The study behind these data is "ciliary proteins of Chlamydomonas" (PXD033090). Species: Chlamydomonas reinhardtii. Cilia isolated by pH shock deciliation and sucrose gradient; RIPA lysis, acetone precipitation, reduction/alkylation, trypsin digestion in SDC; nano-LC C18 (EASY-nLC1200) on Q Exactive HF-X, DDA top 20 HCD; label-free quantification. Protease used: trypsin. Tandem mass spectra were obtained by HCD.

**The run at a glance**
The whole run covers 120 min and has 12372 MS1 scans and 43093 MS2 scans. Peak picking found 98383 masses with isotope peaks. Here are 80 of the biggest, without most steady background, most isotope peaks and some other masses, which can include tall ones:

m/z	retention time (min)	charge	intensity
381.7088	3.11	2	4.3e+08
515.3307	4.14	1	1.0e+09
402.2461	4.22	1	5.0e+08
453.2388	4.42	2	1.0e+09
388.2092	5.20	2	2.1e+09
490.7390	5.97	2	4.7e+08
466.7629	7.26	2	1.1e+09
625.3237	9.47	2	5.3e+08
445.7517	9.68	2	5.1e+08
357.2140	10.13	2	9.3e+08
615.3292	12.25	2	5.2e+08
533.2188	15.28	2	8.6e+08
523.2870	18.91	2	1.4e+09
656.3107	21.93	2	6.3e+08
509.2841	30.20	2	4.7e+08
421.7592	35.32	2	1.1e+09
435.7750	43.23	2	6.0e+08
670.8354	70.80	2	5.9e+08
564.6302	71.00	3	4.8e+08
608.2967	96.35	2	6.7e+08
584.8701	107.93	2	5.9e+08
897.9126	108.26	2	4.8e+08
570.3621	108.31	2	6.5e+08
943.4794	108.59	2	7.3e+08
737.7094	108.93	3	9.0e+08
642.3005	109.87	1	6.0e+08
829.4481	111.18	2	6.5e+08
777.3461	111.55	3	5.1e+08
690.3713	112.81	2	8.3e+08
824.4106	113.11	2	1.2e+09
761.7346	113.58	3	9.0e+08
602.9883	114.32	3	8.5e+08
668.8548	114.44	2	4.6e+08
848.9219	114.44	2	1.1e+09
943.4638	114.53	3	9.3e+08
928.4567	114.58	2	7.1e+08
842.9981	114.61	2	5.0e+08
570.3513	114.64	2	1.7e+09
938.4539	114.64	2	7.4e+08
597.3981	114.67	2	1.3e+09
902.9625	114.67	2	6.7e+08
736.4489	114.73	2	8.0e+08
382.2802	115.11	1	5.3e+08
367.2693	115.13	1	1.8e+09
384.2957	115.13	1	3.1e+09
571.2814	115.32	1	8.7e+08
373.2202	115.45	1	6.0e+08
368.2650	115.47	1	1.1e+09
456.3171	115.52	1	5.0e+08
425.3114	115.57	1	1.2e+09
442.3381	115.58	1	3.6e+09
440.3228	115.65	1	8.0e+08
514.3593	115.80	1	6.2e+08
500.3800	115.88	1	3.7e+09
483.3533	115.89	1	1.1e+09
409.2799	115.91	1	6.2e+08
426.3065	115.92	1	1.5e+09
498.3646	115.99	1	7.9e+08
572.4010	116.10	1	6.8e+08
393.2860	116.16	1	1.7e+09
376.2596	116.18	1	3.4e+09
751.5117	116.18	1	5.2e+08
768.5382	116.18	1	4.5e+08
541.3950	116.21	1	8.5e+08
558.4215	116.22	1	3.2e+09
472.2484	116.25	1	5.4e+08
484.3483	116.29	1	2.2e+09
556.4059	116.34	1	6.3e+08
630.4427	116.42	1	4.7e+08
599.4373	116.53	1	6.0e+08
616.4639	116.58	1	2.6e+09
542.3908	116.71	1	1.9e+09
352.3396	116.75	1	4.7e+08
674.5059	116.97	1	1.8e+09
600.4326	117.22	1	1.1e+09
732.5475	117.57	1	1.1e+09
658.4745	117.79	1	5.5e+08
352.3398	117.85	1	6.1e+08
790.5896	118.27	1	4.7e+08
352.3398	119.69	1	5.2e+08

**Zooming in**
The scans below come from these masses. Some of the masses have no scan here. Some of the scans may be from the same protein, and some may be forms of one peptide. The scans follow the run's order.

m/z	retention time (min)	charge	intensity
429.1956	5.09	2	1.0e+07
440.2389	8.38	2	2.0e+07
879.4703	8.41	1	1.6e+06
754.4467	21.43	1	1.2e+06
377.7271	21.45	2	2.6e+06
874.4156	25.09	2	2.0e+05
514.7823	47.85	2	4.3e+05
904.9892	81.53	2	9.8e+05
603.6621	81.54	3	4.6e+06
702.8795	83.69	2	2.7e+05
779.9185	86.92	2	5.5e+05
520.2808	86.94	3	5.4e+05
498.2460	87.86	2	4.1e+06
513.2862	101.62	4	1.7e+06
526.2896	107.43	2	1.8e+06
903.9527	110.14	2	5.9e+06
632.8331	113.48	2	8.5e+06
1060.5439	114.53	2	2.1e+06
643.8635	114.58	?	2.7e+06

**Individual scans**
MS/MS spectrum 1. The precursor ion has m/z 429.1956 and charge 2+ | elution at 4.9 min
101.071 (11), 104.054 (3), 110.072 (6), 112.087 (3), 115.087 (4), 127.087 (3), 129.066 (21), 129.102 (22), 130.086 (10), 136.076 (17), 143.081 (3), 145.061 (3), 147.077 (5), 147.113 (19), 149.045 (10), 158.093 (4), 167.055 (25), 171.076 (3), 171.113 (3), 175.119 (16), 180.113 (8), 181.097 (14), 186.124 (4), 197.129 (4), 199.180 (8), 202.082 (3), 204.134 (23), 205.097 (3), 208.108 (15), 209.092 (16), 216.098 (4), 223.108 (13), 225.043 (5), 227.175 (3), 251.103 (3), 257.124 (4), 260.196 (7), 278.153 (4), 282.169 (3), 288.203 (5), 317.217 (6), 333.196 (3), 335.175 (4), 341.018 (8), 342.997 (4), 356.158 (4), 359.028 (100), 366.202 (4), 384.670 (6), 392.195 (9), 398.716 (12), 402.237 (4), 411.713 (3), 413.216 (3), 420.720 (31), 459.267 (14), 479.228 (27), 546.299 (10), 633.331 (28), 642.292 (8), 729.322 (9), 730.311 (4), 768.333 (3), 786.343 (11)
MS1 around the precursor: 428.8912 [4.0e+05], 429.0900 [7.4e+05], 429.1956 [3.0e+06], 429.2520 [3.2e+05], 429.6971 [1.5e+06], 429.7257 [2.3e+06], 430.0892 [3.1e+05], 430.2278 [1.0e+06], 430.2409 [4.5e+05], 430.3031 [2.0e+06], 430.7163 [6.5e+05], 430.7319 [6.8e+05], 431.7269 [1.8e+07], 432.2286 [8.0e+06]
Sequences that fit:
#1 AGSYSGGMK	confident
Peak annotations:
- a2+, 101.071
- imm M, 104.054
- b2+, 129.066
- y1-H2O+, 129.102
- y1-NH3+, 130.086
- imm Y, 136.076
- y1+, 147.113
- int(SGG), 202.082
- b3+, 216.098
- y2+, 278.153
- y3+, 335.175
- y7-H2O++, 356.158
- y8-H2O++, 384.670
- y4+, 392.195
- y5+, 479.228
- y6+, 642.292
- y7+, 729.322
- y8-H2O+, 768.333
- y8+, 786.343

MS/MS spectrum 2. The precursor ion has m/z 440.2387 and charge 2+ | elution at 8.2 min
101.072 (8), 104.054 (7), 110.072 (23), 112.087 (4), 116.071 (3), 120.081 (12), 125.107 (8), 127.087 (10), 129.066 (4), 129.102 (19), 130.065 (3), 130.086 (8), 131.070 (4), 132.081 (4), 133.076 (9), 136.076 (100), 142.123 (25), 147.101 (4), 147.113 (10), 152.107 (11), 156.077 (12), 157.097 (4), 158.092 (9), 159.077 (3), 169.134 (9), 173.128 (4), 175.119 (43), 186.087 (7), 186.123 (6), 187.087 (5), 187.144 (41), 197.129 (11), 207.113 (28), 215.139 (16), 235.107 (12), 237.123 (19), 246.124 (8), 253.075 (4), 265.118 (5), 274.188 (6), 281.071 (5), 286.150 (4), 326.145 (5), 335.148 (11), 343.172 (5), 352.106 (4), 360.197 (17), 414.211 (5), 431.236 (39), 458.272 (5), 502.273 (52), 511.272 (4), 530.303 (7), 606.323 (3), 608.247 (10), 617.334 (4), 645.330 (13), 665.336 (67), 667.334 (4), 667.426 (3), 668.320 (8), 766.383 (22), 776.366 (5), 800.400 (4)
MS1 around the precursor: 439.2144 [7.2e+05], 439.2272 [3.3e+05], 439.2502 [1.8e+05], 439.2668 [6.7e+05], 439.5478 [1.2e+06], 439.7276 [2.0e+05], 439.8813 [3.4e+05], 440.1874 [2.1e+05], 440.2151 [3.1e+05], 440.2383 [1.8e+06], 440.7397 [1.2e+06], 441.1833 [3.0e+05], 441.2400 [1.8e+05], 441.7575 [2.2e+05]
Sequences that fit:
#1 LTYAAGQR	confident
Peak annotations:
- imm Q, 101.072
- imm R-NH3, 112.087
- int(AG), 129.066
- imm Y, 136.076
- y1-NH3+, 158.092
- y1+, 175.119
- int(GQ), 186.087
- a2+, 187.144
- b2-H2O+, 197.129
- int(YA-CO), 207.113
- b2+, 215.139
- int(YA), 235.107
- int(TY-CO), 237.123
- int(TY), 265.118
- y2-NH3+, 286.150
- y3-NH3+, 343.172
- y3+, 360.197
- y4-NH3+, 414.211
- y4+, 431.236
- y5+, 502.273
- y6+, 665.336
- y7+, 766.383

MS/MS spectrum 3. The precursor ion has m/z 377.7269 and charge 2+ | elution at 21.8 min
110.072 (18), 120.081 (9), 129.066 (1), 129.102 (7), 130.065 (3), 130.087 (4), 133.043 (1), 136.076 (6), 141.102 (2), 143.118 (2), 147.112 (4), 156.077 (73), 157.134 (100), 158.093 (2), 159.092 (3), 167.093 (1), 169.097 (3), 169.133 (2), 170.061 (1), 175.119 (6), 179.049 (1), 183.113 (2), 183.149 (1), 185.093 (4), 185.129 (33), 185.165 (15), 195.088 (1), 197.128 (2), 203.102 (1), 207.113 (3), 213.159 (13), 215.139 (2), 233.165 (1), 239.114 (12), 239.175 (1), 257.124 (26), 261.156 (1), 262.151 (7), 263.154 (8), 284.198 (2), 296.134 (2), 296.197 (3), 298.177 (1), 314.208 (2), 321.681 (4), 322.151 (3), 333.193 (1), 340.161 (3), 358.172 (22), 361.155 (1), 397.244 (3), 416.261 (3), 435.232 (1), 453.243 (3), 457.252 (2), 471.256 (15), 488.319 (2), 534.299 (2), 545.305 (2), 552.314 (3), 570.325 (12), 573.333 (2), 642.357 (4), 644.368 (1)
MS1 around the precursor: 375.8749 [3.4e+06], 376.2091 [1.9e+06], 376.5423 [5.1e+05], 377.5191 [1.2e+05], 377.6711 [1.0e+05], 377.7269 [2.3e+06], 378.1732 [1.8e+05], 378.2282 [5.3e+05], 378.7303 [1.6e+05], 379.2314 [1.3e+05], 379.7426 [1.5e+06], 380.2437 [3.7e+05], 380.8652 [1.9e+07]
Sequences that fit:
#1 AIVLTTH	confident
Peak annotations:
- imm H, 110.072
- y1+, 156.077
- a2+, 157.134
- int(TT-H2O), 185.093
- b2+, 185.129
- int(IV-CO), 185.165
- int(LT-H2O), 197.128
- int(TT), 203.102
- int(IV), 213.159
- int(LT), 215.139
- y2-H2O+, 239.114
- y2+, 257.124
- b3+, 284.198
- int(VLT-H2O), 296.197
- int(VLT), 314.208
- y3-H2O+, 340.161
- y3+, 358.172
- y4-H2O+, 453.243
- y4+, 471.256
- y5-H2O+, 552.314
- y5+, 570.325

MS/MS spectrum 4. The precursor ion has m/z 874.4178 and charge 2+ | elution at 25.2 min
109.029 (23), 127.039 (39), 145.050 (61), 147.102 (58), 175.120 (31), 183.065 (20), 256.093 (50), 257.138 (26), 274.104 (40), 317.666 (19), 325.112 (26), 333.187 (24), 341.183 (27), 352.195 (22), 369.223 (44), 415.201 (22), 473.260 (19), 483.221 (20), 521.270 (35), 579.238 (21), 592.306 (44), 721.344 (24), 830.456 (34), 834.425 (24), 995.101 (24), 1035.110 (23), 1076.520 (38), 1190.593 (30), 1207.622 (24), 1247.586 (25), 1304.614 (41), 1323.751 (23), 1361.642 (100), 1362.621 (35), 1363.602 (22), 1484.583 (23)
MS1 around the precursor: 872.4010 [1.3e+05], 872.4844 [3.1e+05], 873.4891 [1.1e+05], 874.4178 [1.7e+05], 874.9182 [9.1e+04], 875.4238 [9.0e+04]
Sequences that fit:
#1 EGSIGGGGGGGQLEASTSAR	confident
Peak annotations:
- y1+, 175.120
- b3-H2O+, 256.093
- b3+, 274.104
- y3+, 333.187
- b6-H2O+, 483.221
- y5+, 521.270
- y6+, 592.306
- y7+, 721.344
- y8+, 834.425
- y11+, 1076.520
- y13+, 1190.593
- y14+, 1247.586
- y15+, 1304.614
- y16+, 1361.642

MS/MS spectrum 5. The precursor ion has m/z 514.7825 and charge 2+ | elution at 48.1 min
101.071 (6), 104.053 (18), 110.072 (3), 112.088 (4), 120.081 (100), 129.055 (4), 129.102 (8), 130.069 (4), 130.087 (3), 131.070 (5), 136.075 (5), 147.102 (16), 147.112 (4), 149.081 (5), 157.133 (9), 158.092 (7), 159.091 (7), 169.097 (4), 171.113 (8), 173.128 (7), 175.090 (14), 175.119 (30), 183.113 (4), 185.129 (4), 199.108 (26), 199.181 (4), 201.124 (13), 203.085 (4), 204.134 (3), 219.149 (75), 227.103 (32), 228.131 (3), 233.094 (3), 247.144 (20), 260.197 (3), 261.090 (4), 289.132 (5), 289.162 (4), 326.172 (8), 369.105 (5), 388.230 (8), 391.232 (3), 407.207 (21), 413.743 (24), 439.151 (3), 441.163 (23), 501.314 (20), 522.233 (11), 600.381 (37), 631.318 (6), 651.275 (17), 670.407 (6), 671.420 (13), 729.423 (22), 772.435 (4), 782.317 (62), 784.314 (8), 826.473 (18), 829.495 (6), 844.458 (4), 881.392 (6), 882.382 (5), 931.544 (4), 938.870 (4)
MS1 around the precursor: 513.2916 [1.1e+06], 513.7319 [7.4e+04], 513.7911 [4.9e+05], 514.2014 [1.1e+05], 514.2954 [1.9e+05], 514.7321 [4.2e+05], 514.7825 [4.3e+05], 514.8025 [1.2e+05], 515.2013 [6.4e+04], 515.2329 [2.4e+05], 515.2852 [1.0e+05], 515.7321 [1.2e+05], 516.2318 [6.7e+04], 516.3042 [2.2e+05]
Sequences that fit:
#1 MAPEVLVNR	confident
Peak annotations:
- imm M, 104.053
- imm R-NH3, 112.088
- y1-NH3+, 158.092
- a2+, 175.090
- y1+, 175.119
- b2+, 203.085
- y2+, 289.162
- int(PEV), 326.172
- y3+, 388.230
- y7++, 413.743
- y4+, 501.314
- y5+, 600.381
- y6+, 729.423
- y7+, 826.473

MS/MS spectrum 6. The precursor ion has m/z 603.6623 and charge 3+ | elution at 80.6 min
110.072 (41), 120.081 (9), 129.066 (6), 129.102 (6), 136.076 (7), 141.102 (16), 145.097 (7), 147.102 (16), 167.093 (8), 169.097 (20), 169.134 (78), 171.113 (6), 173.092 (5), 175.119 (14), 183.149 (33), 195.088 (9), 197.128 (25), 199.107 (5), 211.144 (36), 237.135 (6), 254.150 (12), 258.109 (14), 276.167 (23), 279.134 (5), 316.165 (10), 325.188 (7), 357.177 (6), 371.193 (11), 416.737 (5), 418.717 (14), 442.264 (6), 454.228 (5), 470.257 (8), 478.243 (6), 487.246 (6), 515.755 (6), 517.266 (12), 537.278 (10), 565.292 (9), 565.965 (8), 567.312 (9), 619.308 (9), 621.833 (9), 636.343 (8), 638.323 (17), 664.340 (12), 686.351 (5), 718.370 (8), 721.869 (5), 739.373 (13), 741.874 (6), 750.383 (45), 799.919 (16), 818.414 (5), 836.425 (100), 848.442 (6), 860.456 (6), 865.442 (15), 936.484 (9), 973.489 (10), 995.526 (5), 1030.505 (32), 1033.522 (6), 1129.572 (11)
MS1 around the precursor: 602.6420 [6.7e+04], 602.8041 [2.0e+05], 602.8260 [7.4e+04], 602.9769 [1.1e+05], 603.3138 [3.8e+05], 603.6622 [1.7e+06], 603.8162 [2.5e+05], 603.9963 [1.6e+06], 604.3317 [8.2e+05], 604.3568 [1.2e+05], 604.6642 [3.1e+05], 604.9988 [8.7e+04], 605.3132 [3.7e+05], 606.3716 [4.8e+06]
Sequences that fit:
#1 IPVGAELVGHPTTGAAYR	confident
Peak annotations:
- imm H, 110.072
- int(GA), 129.066
- imm Y, 136.076
- int(GH-CO), 167.093
- int(PV-CO), 169.134
- int(PT-CO), 171.113
- y1+, 175.119
- a2+, 183.149
- int(GH), 195.088
- int(PV), 197.128
- int(PT), 199.107
- b2+, 211.144
- int(PVG), 254.150
- int(GAE), 258.109
- int(PVGA), 325.188
- int(VGAE), 357.177
- int(GAEL), 371.193
- y8++, 418.717
- int(PVGAE), 454.228
- y9-H2O++, 478.243
- y9++, 487.246
- y10++, 515.755
- y5+, 537.278
- y11++, 565.292
- y17+++, 565.965
- b6+, 567.312
- y12++, 621.833
- y6+, 638.323
- y13++, 686.351
- y14++, 721.869
- y7+, 739.373
- y15-NH3++, 741.874
- y15++, 750.383
- y16++, 799.919
- y8-H2O+, 818.414
- y8+, 836.425
- y17++, 848.442
- y9+, 973.489
- y10+, 1030.505
- y11+, 1129.572

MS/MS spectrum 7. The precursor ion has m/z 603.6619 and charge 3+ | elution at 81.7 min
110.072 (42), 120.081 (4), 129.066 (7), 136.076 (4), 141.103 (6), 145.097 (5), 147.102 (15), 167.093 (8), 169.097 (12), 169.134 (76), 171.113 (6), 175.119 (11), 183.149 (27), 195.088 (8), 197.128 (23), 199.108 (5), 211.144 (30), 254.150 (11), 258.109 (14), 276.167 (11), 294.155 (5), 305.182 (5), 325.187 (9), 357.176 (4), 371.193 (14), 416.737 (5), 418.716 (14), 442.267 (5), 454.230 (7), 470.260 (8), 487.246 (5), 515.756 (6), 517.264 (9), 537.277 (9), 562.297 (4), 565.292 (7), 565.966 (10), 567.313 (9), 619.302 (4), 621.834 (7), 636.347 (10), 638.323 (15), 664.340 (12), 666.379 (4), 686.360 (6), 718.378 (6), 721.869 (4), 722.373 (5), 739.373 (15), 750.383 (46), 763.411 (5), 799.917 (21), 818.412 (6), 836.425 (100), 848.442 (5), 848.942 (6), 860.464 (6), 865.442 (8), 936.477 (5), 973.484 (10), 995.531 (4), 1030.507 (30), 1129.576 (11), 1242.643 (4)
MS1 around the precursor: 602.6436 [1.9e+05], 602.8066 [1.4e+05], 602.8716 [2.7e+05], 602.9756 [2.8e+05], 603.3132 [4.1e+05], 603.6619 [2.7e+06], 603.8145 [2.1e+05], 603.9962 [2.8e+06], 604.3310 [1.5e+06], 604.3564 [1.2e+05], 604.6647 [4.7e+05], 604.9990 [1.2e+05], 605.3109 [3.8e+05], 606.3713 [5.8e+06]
Same precursor as scan 6. Shared peaks include scan 6's y11++, y12++, y13++, y14++, y15++, y16++, y17++ and y17+++.
Sequences that fit:
#1 IPVGAELVGHPTTGAAYR	confident
Peak annotations:
- imm H, 110.072
- int(GA), 129.066
- imm Y, 136.076
- int(GH-CO), 167.093
- int(PV-CO), 169.134
- int(PT-CO), 171.113
- y1+, 175.119
- a2+, 183.149
- int(GH), 195.088
- int(PV), 197.128
- int(PT), 199.108
- b2+, 211.144
- int(PVG), 254.150
- int(GAE), 258.109
- int(VGH), 294.155
- int(PVGA), 325.187
- int(VGAE), 357.176
- int(GAEL), 371.193
- y8++, 418.716
- int(PVGAE), 454.230
- y9++, 487.246
- y10++, 515.756
- y5+, 537.277
- y11++, 565.292
- y17+++, 565.966
- b6+, 567.313
- y12++, 621.834
- y6+, 638.323
- y13++, 686.360
- y14++, 721.869
- y14++ M+1, 722.373
- y7+, 739.373
- y15++, 750.383
- y16++, 799.917
- y8-H2O+, 818.412
- y8+, 836.425
- y17++, 848.442
- y17++ M+1, 848.942
- y9+, 973.484
- y10+, 1030.507
- y11+, 1129.576

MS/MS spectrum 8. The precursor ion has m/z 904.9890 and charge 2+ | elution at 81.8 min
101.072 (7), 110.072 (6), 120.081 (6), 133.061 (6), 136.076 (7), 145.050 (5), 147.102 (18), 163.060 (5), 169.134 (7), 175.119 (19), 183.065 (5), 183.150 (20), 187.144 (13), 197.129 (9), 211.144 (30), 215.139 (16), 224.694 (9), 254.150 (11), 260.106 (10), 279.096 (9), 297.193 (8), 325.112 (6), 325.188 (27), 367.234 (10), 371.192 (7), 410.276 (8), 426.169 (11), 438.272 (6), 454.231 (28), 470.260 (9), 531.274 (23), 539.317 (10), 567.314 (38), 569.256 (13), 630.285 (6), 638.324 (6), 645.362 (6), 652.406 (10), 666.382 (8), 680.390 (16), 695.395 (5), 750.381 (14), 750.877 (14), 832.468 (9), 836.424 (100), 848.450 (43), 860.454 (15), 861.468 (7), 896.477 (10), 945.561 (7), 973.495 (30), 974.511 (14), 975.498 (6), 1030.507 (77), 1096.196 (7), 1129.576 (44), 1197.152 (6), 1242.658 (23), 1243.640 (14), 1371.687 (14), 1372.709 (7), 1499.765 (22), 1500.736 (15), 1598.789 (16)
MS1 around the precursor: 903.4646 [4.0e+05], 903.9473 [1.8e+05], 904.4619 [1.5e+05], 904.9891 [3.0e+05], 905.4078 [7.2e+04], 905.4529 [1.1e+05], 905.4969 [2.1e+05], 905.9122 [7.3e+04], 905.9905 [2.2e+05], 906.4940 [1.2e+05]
The same neutral mass as scan 7, in a different charge state and at about the same time. Recurring here: scan 7's y1+, y6+, y8+, y9+, y10+, y11+, y15++ and y17++.
Sequences that fit:
#1 IPVGAELVGHPTTGAAYR	confident
Peak annotations:
- imm H, 110.072
- imm Y, 136.076
- int(PV-CO), 169.134
- y1+, 175.119
- a2+, 183.150
- int(PV), 197.129
- b2+, 211.144
- int(PVG), 254.150
- int(PVGA), 325.188
- b4+, 367.234
- int(GAEL), 371.192
- a5+, 410.276
- b5+, 438.272
- int(PVGAE), 454.231
- a6+, 539.317
- b6+, 567.314
- y6+, 638.324
- a7+, 652.406
- b7+, 680.390
- y15++, 750.381
- y15++ M+1, 750.877
- y8+, 836.424
- y17++, 848.450
- parent-NH3++, 896.477
- y9+, 973.495
- y10+, 1030.507
- y11+, 1129.576
- y12+, 1242.658
- y13+, 1371.687
- y15+, 1499.765

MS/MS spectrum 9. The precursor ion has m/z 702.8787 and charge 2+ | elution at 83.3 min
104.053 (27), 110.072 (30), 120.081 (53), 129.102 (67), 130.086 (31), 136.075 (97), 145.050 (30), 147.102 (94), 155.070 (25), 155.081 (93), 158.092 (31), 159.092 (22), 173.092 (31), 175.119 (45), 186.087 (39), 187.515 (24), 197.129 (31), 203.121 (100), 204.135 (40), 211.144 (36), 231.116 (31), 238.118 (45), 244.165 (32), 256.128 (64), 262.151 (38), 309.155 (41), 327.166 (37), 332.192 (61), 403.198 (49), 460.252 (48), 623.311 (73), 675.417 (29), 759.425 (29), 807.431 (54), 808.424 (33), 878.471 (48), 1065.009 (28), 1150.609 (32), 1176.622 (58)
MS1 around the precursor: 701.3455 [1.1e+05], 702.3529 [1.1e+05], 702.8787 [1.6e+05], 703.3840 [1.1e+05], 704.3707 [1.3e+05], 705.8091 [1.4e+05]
Sequences that fit:
#1 PGTASLAAIYGAGAGK	confident
Peak annotations:
- y1-H2O+, 129.102
- y1-NH3+, 130.086
- imm Y, 136.075
- b2+, 155.081
- int(TA), 173.092
- int(GAG), 186.087
- y2+, 204.135
- b3-H2O+, 238.118
- b3+, 256.128
- b4-H2O+, 309.155
- b4+, 327.166
- y4+, 332.192
- y6+, 460.252
- y7+, 623.311
- y9+, 807.431
- y10+, 878.471

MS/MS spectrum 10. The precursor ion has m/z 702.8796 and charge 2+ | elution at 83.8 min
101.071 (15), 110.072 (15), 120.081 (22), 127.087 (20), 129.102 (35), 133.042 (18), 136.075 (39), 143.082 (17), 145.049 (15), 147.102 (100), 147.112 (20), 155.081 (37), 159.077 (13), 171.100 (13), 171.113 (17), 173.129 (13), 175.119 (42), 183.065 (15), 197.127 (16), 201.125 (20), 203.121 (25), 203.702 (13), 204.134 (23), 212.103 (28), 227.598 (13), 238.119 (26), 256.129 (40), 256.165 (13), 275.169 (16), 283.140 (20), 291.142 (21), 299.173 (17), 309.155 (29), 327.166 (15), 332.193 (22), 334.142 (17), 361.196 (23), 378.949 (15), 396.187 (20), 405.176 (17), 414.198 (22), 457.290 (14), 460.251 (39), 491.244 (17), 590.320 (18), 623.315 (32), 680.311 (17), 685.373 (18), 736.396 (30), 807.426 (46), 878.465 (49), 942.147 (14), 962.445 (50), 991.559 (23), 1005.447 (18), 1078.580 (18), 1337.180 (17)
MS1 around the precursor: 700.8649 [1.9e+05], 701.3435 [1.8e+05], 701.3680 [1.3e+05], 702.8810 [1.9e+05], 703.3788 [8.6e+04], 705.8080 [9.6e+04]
The same precursor as scan 9. Recurring here: scan 9's b3+, b4+, y2+, y4+, y6+, y7+, y9+ and y10+.
Sequences that fit:
#1 PGTASLAAIYGAGAGK	confident
Peak annotations:
- a2+, 127.087
- y1-H2O+, 129.102
- imm Y, 136.075
- int(AA), 143.082
- y1+, 147.112
- b2+, 155.081
- int(GT), 159.077
- int(SL-CO), 173.129
- int(SL), 201.125
- y2+, 204.134
- b3-H2O+, 238.119
- b3+, 256.129
- int(LAA), 256.165
- y3+, 275.169
- a4+, 299.173
- b4-H2O+, 309.155
- b4+, 327.166
- y4+, 332.193
- b5-H2O+, 396.187
- b5+, 414.198
- y6+, 460.251
- y7+, 623.315
- y8+, 736.396
- y9+, 807.426
- y10+, 878.465
- y11+, 991.559
- y12+, 1078.580

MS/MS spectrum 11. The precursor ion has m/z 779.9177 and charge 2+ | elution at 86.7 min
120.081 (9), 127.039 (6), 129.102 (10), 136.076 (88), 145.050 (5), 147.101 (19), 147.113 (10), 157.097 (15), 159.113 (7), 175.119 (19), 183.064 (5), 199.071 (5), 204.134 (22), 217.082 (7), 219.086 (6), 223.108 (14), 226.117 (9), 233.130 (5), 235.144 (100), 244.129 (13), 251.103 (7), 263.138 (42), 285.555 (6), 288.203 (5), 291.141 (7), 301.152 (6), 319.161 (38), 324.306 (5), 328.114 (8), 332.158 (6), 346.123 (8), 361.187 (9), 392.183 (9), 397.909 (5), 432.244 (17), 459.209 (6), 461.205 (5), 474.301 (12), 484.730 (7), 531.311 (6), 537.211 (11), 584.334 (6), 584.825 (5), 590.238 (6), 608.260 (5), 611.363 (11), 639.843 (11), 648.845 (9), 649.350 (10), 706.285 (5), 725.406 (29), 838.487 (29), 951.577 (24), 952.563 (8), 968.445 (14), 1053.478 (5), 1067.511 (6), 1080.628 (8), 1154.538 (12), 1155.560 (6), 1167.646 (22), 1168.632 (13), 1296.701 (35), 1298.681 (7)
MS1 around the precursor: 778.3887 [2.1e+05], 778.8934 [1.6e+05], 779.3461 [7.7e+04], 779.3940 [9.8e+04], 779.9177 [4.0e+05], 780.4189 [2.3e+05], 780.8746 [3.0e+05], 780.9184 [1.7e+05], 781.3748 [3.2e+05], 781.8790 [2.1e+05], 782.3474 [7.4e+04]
Sequences that fit:
#1 YVESEILNHSVLR	confident
Peak annotations:
- imm Y, 136.076
- y1+, 175.119
- int(ES-H2O), 199.071
- int(ES), 217.082
- a2+, 235.144
- b2+, 263.138
- y2+, 288.203
- int(ESE-H2O), 328.114
- int(ESE), 346.123
- b3+, 392.183
- int(ESEI), 459.209
- b4-H2O+, 461.205
- y4+, 474.301
- y10++, 584.334
- b5-H2O+, 590.238
- b5+, 608.260
- y5+, 611.363
- y11-H2O++, 639.843
- y11++, 648.845
- y11++ M+1, 649.350
- y6+, 725.406
- y7+, 838.487
- y8+, 951.577
- b9-H2O+, 1067.511
- y9+, 1080.628
- b10-H2O+, 1154.538
- y10+, 1167.646
- y11+, 1296.701

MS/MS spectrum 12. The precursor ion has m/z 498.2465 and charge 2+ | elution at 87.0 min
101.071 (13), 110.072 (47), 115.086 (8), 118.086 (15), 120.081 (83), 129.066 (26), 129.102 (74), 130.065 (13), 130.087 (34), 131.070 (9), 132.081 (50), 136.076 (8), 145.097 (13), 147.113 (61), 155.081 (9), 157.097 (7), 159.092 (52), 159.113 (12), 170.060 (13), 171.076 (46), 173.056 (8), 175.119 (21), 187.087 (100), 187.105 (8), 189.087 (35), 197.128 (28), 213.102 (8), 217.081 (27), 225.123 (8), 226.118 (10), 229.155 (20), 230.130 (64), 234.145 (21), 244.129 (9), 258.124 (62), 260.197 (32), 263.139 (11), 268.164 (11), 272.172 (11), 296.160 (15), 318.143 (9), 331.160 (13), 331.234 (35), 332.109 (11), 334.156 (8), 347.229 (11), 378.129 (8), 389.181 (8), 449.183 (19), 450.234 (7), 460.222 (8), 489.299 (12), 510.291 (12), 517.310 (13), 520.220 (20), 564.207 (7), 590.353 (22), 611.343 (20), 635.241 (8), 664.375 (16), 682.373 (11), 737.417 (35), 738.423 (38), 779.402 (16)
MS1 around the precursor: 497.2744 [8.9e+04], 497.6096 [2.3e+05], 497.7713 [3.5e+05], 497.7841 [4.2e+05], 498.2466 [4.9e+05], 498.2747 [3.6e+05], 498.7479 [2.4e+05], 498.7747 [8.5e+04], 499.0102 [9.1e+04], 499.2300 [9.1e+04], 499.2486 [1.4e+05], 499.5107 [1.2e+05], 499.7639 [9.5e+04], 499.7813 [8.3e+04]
Sequences that fit:
#1 TDDFWAIK	confident
Peak annotations:
- imm F, 120.081
- y1-H2O+, 129.102
- y1-NH3+, 130.087
- y1+, 147.113
- imm W, 159.092
- a2+, 189.087
- b2+, 217.081
- y2+, 260.197
- y3+, 331.234
- b3+, 332.109
- int(DDF), 378.129
- int(DFW), 449.183
- y4+, 517.310
- int(DFWA), 520.220
- int(DDFW), 564.207
- y5+, 664.375
- y6+, 779.402

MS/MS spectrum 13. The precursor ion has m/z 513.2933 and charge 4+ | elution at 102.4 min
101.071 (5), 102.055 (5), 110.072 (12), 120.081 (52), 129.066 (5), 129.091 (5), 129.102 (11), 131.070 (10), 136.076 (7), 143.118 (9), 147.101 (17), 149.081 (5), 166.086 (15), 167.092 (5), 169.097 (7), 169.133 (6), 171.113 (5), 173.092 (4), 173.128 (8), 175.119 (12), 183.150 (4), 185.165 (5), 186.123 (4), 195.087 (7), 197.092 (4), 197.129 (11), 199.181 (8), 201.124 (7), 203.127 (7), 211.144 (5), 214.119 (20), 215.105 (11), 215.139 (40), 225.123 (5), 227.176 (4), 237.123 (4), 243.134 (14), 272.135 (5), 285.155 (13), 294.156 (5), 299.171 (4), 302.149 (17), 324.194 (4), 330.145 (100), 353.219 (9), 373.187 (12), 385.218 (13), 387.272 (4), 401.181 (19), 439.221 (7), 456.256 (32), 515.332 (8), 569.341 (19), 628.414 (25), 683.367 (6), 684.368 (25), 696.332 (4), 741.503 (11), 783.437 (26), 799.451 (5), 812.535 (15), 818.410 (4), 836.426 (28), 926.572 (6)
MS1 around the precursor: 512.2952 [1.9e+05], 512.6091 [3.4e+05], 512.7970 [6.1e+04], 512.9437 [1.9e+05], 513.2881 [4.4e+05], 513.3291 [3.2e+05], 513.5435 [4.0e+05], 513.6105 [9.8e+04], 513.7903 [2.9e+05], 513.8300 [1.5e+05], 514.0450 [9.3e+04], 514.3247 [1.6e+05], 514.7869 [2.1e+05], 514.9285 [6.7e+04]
Sequences that fit:
#1 LKIPVGAELVGHPTTGAAYR	tentative
Peak annotations:
- imm E, 102.055
- imm H, 110.072
- imm Y, 136.076
- b3-H2O++, 169.133
- y1+, 175.119
- y8-H2O+, 818.410
- y8+, 836.426

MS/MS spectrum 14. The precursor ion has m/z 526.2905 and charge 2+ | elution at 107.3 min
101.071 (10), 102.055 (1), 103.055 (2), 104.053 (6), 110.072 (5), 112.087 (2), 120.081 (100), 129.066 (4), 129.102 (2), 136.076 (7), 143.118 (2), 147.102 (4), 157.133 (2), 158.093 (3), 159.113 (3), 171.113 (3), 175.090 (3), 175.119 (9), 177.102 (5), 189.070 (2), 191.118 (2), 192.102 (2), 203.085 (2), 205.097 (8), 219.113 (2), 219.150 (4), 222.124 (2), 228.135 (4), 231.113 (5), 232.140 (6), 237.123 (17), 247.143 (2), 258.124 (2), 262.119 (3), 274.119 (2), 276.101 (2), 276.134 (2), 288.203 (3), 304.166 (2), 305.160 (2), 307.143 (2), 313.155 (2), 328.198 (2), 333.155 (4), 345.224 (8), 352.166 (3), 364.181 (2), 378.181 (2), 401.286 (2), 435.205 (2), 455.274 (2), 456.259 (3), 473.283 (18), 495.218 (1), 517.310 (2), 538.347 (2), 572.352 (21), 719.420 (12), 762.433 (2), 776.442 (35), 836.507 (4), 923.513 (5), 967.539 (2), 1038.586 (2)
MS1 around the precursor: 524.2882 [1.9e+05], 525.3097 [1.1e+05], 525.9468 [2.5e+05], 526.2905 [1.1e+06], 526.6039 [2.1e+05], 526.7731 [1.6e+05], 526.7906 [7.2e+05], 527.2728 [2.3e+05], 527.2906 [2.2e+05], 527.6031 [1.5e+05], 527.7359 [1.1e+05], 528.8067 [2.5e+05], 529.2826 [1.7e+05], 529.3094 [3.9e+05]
Sequences that fit:
#1 GAFGFVQLGR	confident
Peak annotations:
- a2+, 101.071
- imm R-NH3, 112.087
- imm F, 120.081
- b2+, 129.066
- int(LG-CO), 143.118
- y1-NH3+, 158.093
- int(LG), 171.113
- y1+, 175.119
- int(FG-CO), 177.102
- int(AF-CO), 191.118
- int(FG), 205.097
- int(AF), 219.113
- int(FV-CO), 219.150
- int(VQ), 228.135
- y2+, 232.140
- int(FV), 247.143
- b3-H2O+, 258.124
- b3+, 276.134
- int(GFV), 304.166
- a4+, 305.160
- y3-NH3+, 328.198
- b4+, 333.155
- y3+, 345.224
- int(FGF), 352.166
- y4-H2O+, 455.274
- y4-NH3+, 456.259
- y4+, 473.283
- y5+, 572.352
- y6+, 719.420
- y7+, 776.442
- y8+, 923.513

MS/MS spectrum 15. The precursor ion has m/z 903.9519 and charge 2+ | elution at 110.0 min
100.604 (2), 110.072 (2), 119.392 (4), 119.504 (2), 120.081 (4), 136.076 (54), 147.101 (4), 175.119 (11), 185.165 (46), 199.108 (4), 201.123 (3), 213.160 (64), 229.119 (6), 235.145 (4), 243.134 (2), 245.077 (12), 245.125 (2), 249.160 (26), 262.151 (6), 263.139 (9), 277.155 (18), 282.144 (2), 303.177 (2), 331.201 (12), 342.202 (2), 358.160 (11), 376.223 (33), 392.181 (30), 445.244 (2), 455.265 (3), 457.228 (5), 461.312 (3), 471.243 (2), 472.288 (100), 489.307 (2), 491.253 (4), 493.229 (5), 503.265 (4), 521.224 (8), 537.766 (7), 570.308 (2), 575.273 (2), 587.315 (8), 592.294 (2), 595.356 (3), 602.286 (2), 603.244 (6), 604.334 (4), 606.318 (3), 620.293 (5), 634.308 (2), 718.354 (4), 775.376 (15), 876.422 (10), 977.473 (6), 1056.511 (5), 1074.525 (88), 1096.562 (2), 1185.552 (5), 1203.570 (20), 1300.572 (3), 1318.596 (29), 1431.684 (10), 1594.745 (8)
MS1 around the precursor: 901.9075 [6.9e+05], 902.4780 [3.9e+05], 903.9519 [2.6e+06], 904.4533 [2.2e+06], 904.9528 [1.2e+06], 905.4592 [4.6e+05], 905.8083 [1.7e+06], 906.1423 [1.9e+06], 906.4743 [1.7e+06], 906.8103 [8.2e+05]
Sequences that fit:
#1 IVYLDEPTTGMDPISR	confident
Peak annotations:
- imm Y, 136.076
- y1+, 175.119
- a2+, 185.165
- int(PT), 199.108
- int(IS), 201.123
- b2+, 213.160
- int(LD), 229.119
- int(VY-CO), 235.145
- int(DE), 245.077
- y2-NH3+, 245.125
- int(YL-CO), 249.160
- y2+, 262.151
- int(VY), 263.139
- int(YL), 277.155
- int(LDE), 358.160
- b3+, 376.223
- int(YLD), 392.181
- y4-NH3+, 455.265
- a4+, 461.312
- y4+, 472.288
- b4+, 489.307
- int(VYLD), 491.253
- int(YLDE), 521.224
- y10++, 537.766
- y5+, 587.315
- y11++, 602.286
- int(PTTGMD), 603.244
- b5+, 604.334
- y6+, 718.354
- y7+, 775.376
- y8+, 876.422
- y9+, 977.473
- y10-H2O+, 1056.511
- y10+, 1074.525
- y11-H2O+, 1185.552
- y11+, 1203.570
- y12+, 1318.596
- y13+, 1431.684
- y14+, 1594.745

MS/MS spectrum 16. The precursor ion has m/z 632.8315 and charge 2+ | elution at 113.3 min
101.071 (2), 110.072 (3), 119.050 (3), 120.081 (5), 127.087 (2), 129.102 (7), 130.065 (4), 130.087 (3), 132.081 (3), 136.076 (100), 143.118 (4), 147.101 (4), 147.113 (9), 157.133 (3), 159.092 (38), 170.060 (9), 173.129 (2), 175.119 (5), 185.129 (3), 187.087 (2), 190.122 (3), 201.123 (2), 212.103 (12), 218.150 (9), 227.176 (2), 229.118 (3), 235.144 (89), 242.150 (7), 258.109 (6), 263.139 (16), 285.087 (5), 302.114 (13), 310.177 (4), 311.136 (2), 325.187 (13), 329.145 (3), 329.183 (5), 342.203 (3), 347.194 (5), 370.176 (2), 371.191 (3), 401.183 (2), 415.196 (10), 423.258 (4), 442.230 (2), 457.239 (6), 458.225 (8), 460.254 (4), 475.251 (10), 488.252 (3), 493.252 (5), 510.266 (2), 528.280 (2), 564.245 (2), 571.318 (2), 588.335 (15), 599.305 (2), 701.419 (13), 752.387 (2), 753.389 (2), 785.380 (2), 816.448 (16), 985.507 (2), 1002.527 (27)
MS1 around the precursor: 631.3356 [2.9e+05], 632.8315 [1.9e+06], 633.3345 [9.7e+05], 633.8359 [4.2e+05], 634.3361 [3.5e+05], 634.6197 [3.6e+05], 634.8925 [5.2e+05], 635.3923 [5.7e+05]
Sequences that fit:
#1 YVWDIIQEAK	confident
Peak annotations:
- imm Q, 101.071
- y1-H2O+, 129.102
- y1-NH3+, 130.087
- imm Y, 136.076
- y1+, 147.113
- imm W, 159.092
- y2-NH3+, 201.123
- y2+, 218.150
- int(II), 227.176
- int(DI), 229.118
- a2+, 235.144
- int(IQ), 242.150
- int(QE), 258.109
- b2+, 263.139
- int(WD), 302.114
- int(QEA-H2O), 311.136
- int(QEA), 329.145
- y3-H2O+, 329.183
- int(DII), 342.203
- y3+, 347.194
- int(IQE), 371.191
- int(VWD), 401.183
- int(WDI), 415.196
- int(IQEA), 442.230
- y4-H2O+, 457.239
- y4-NH3+, 458.225
- y4+, 475.251
- y8-NH3++, 493.252
- int(WDII), 528.280
- b4+, 564.245
- y5+, 588.335
- y6+, 701.419
- y7+, 816.448
- y8-NH3+, 985.507
- y8+, 1002.527

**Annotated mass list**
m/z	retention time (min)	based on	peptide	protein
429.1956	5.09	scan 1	AGSYSGGMK	ABC transporter domain-containing protein (A0A2K3CXF5)
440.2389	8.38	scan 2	LTYAAGQR	ABC transporter domain-containing protein (A0A2K3CXF5)
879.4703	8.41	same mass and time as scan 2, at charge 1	LTYAAGQR	ABC transporter domain-containing protein (A0A2K3CXF5)
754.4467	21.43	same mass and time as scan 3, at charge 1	AIVLTTH	ABC transporter domain-containing protein (A0A2K3CXF5)
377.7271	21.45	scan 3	AIVLTTH	ABC transporter domain-containing protein (A0A2K3CXF5)
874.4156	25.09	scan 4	EGSIGGGGGGGQLEASTSAR	Uncharacterized protein (A0A2K3CUA6)
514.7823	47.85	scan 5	MAPEVLVNR	Protein kinase domain-containing protein (A0A2K3D8P8)
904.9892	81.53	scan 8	IPVGAELVGHPTTGAAYR	ABC transporter domain-containing protein (A0A2K3CXF5)
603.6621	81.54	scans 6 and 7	IPVGAELVGHPTTGAAYR	ABC transporter domain-containing protein (A0A2K3CXF5)
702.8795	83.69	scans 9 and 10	PGTASLAAIYGAGAGK	Uncharacterized protein (A0A2K3CUA6)
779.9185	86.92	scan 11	YVESEILNHSVLR	Protein kinase domain-containing protein (A0A2K3D8P8)
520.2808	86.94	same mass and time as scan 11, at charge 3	YVESEILNHSVLR	Protein kinase domain-containing protein (A0A2K3D8P8)
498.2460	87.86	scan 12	TDDFWAIK	ABC transporter domain-containing protein (A0A2K3CXF5)
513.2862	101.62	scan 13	LKIPVGAELVGHPTTGAAYR (uncertain)	ABC transporter domain-containing protein (A0A2K3CXF5), if the peptide is right
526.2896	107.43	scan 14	GAFGFVQLGR	Protein kinase domain-containing protein (A0A2K3D8P8)
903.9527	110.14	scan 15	IVYLDEPTTGMDPISR	ABC transporter domain-containing protein (A0A2K3CXF5)
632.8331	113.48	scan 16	YVWDIIQEAK	ABC transporter domain-containing protein (A0A2K3CXF5)
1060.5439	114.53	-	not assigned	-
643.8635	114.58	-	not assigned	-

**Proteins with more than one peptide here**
- Scans 1, 2, 3, 6, 7, 8, 12, 15 and 16: 7 peptides of ABC transporter domain-containing protein (CHLRE_14g613950v5, A0A2K3CXF5). These scans cover residues 615-622, 640-656, 671-686, 688-697, 701-707 and 879-896 of its 1022 residues. Scan 13 may belong here too.
- Scans 4, 9 and 10: 2 peptides of Uncharacterized protein (CHLRE_16g669750v5, A0A2K3CUA6). These scans cover residues 224-239 and 309-328 of its 921 residues.
- Scans 5, 11 and 14: 3 peptides of Protein kinase domain-containing protein (CHLRE_11g481000v5, A0A2K3D8P8). These scans cover residues 23-32, 53-65 and 177-185 of its 365 residues.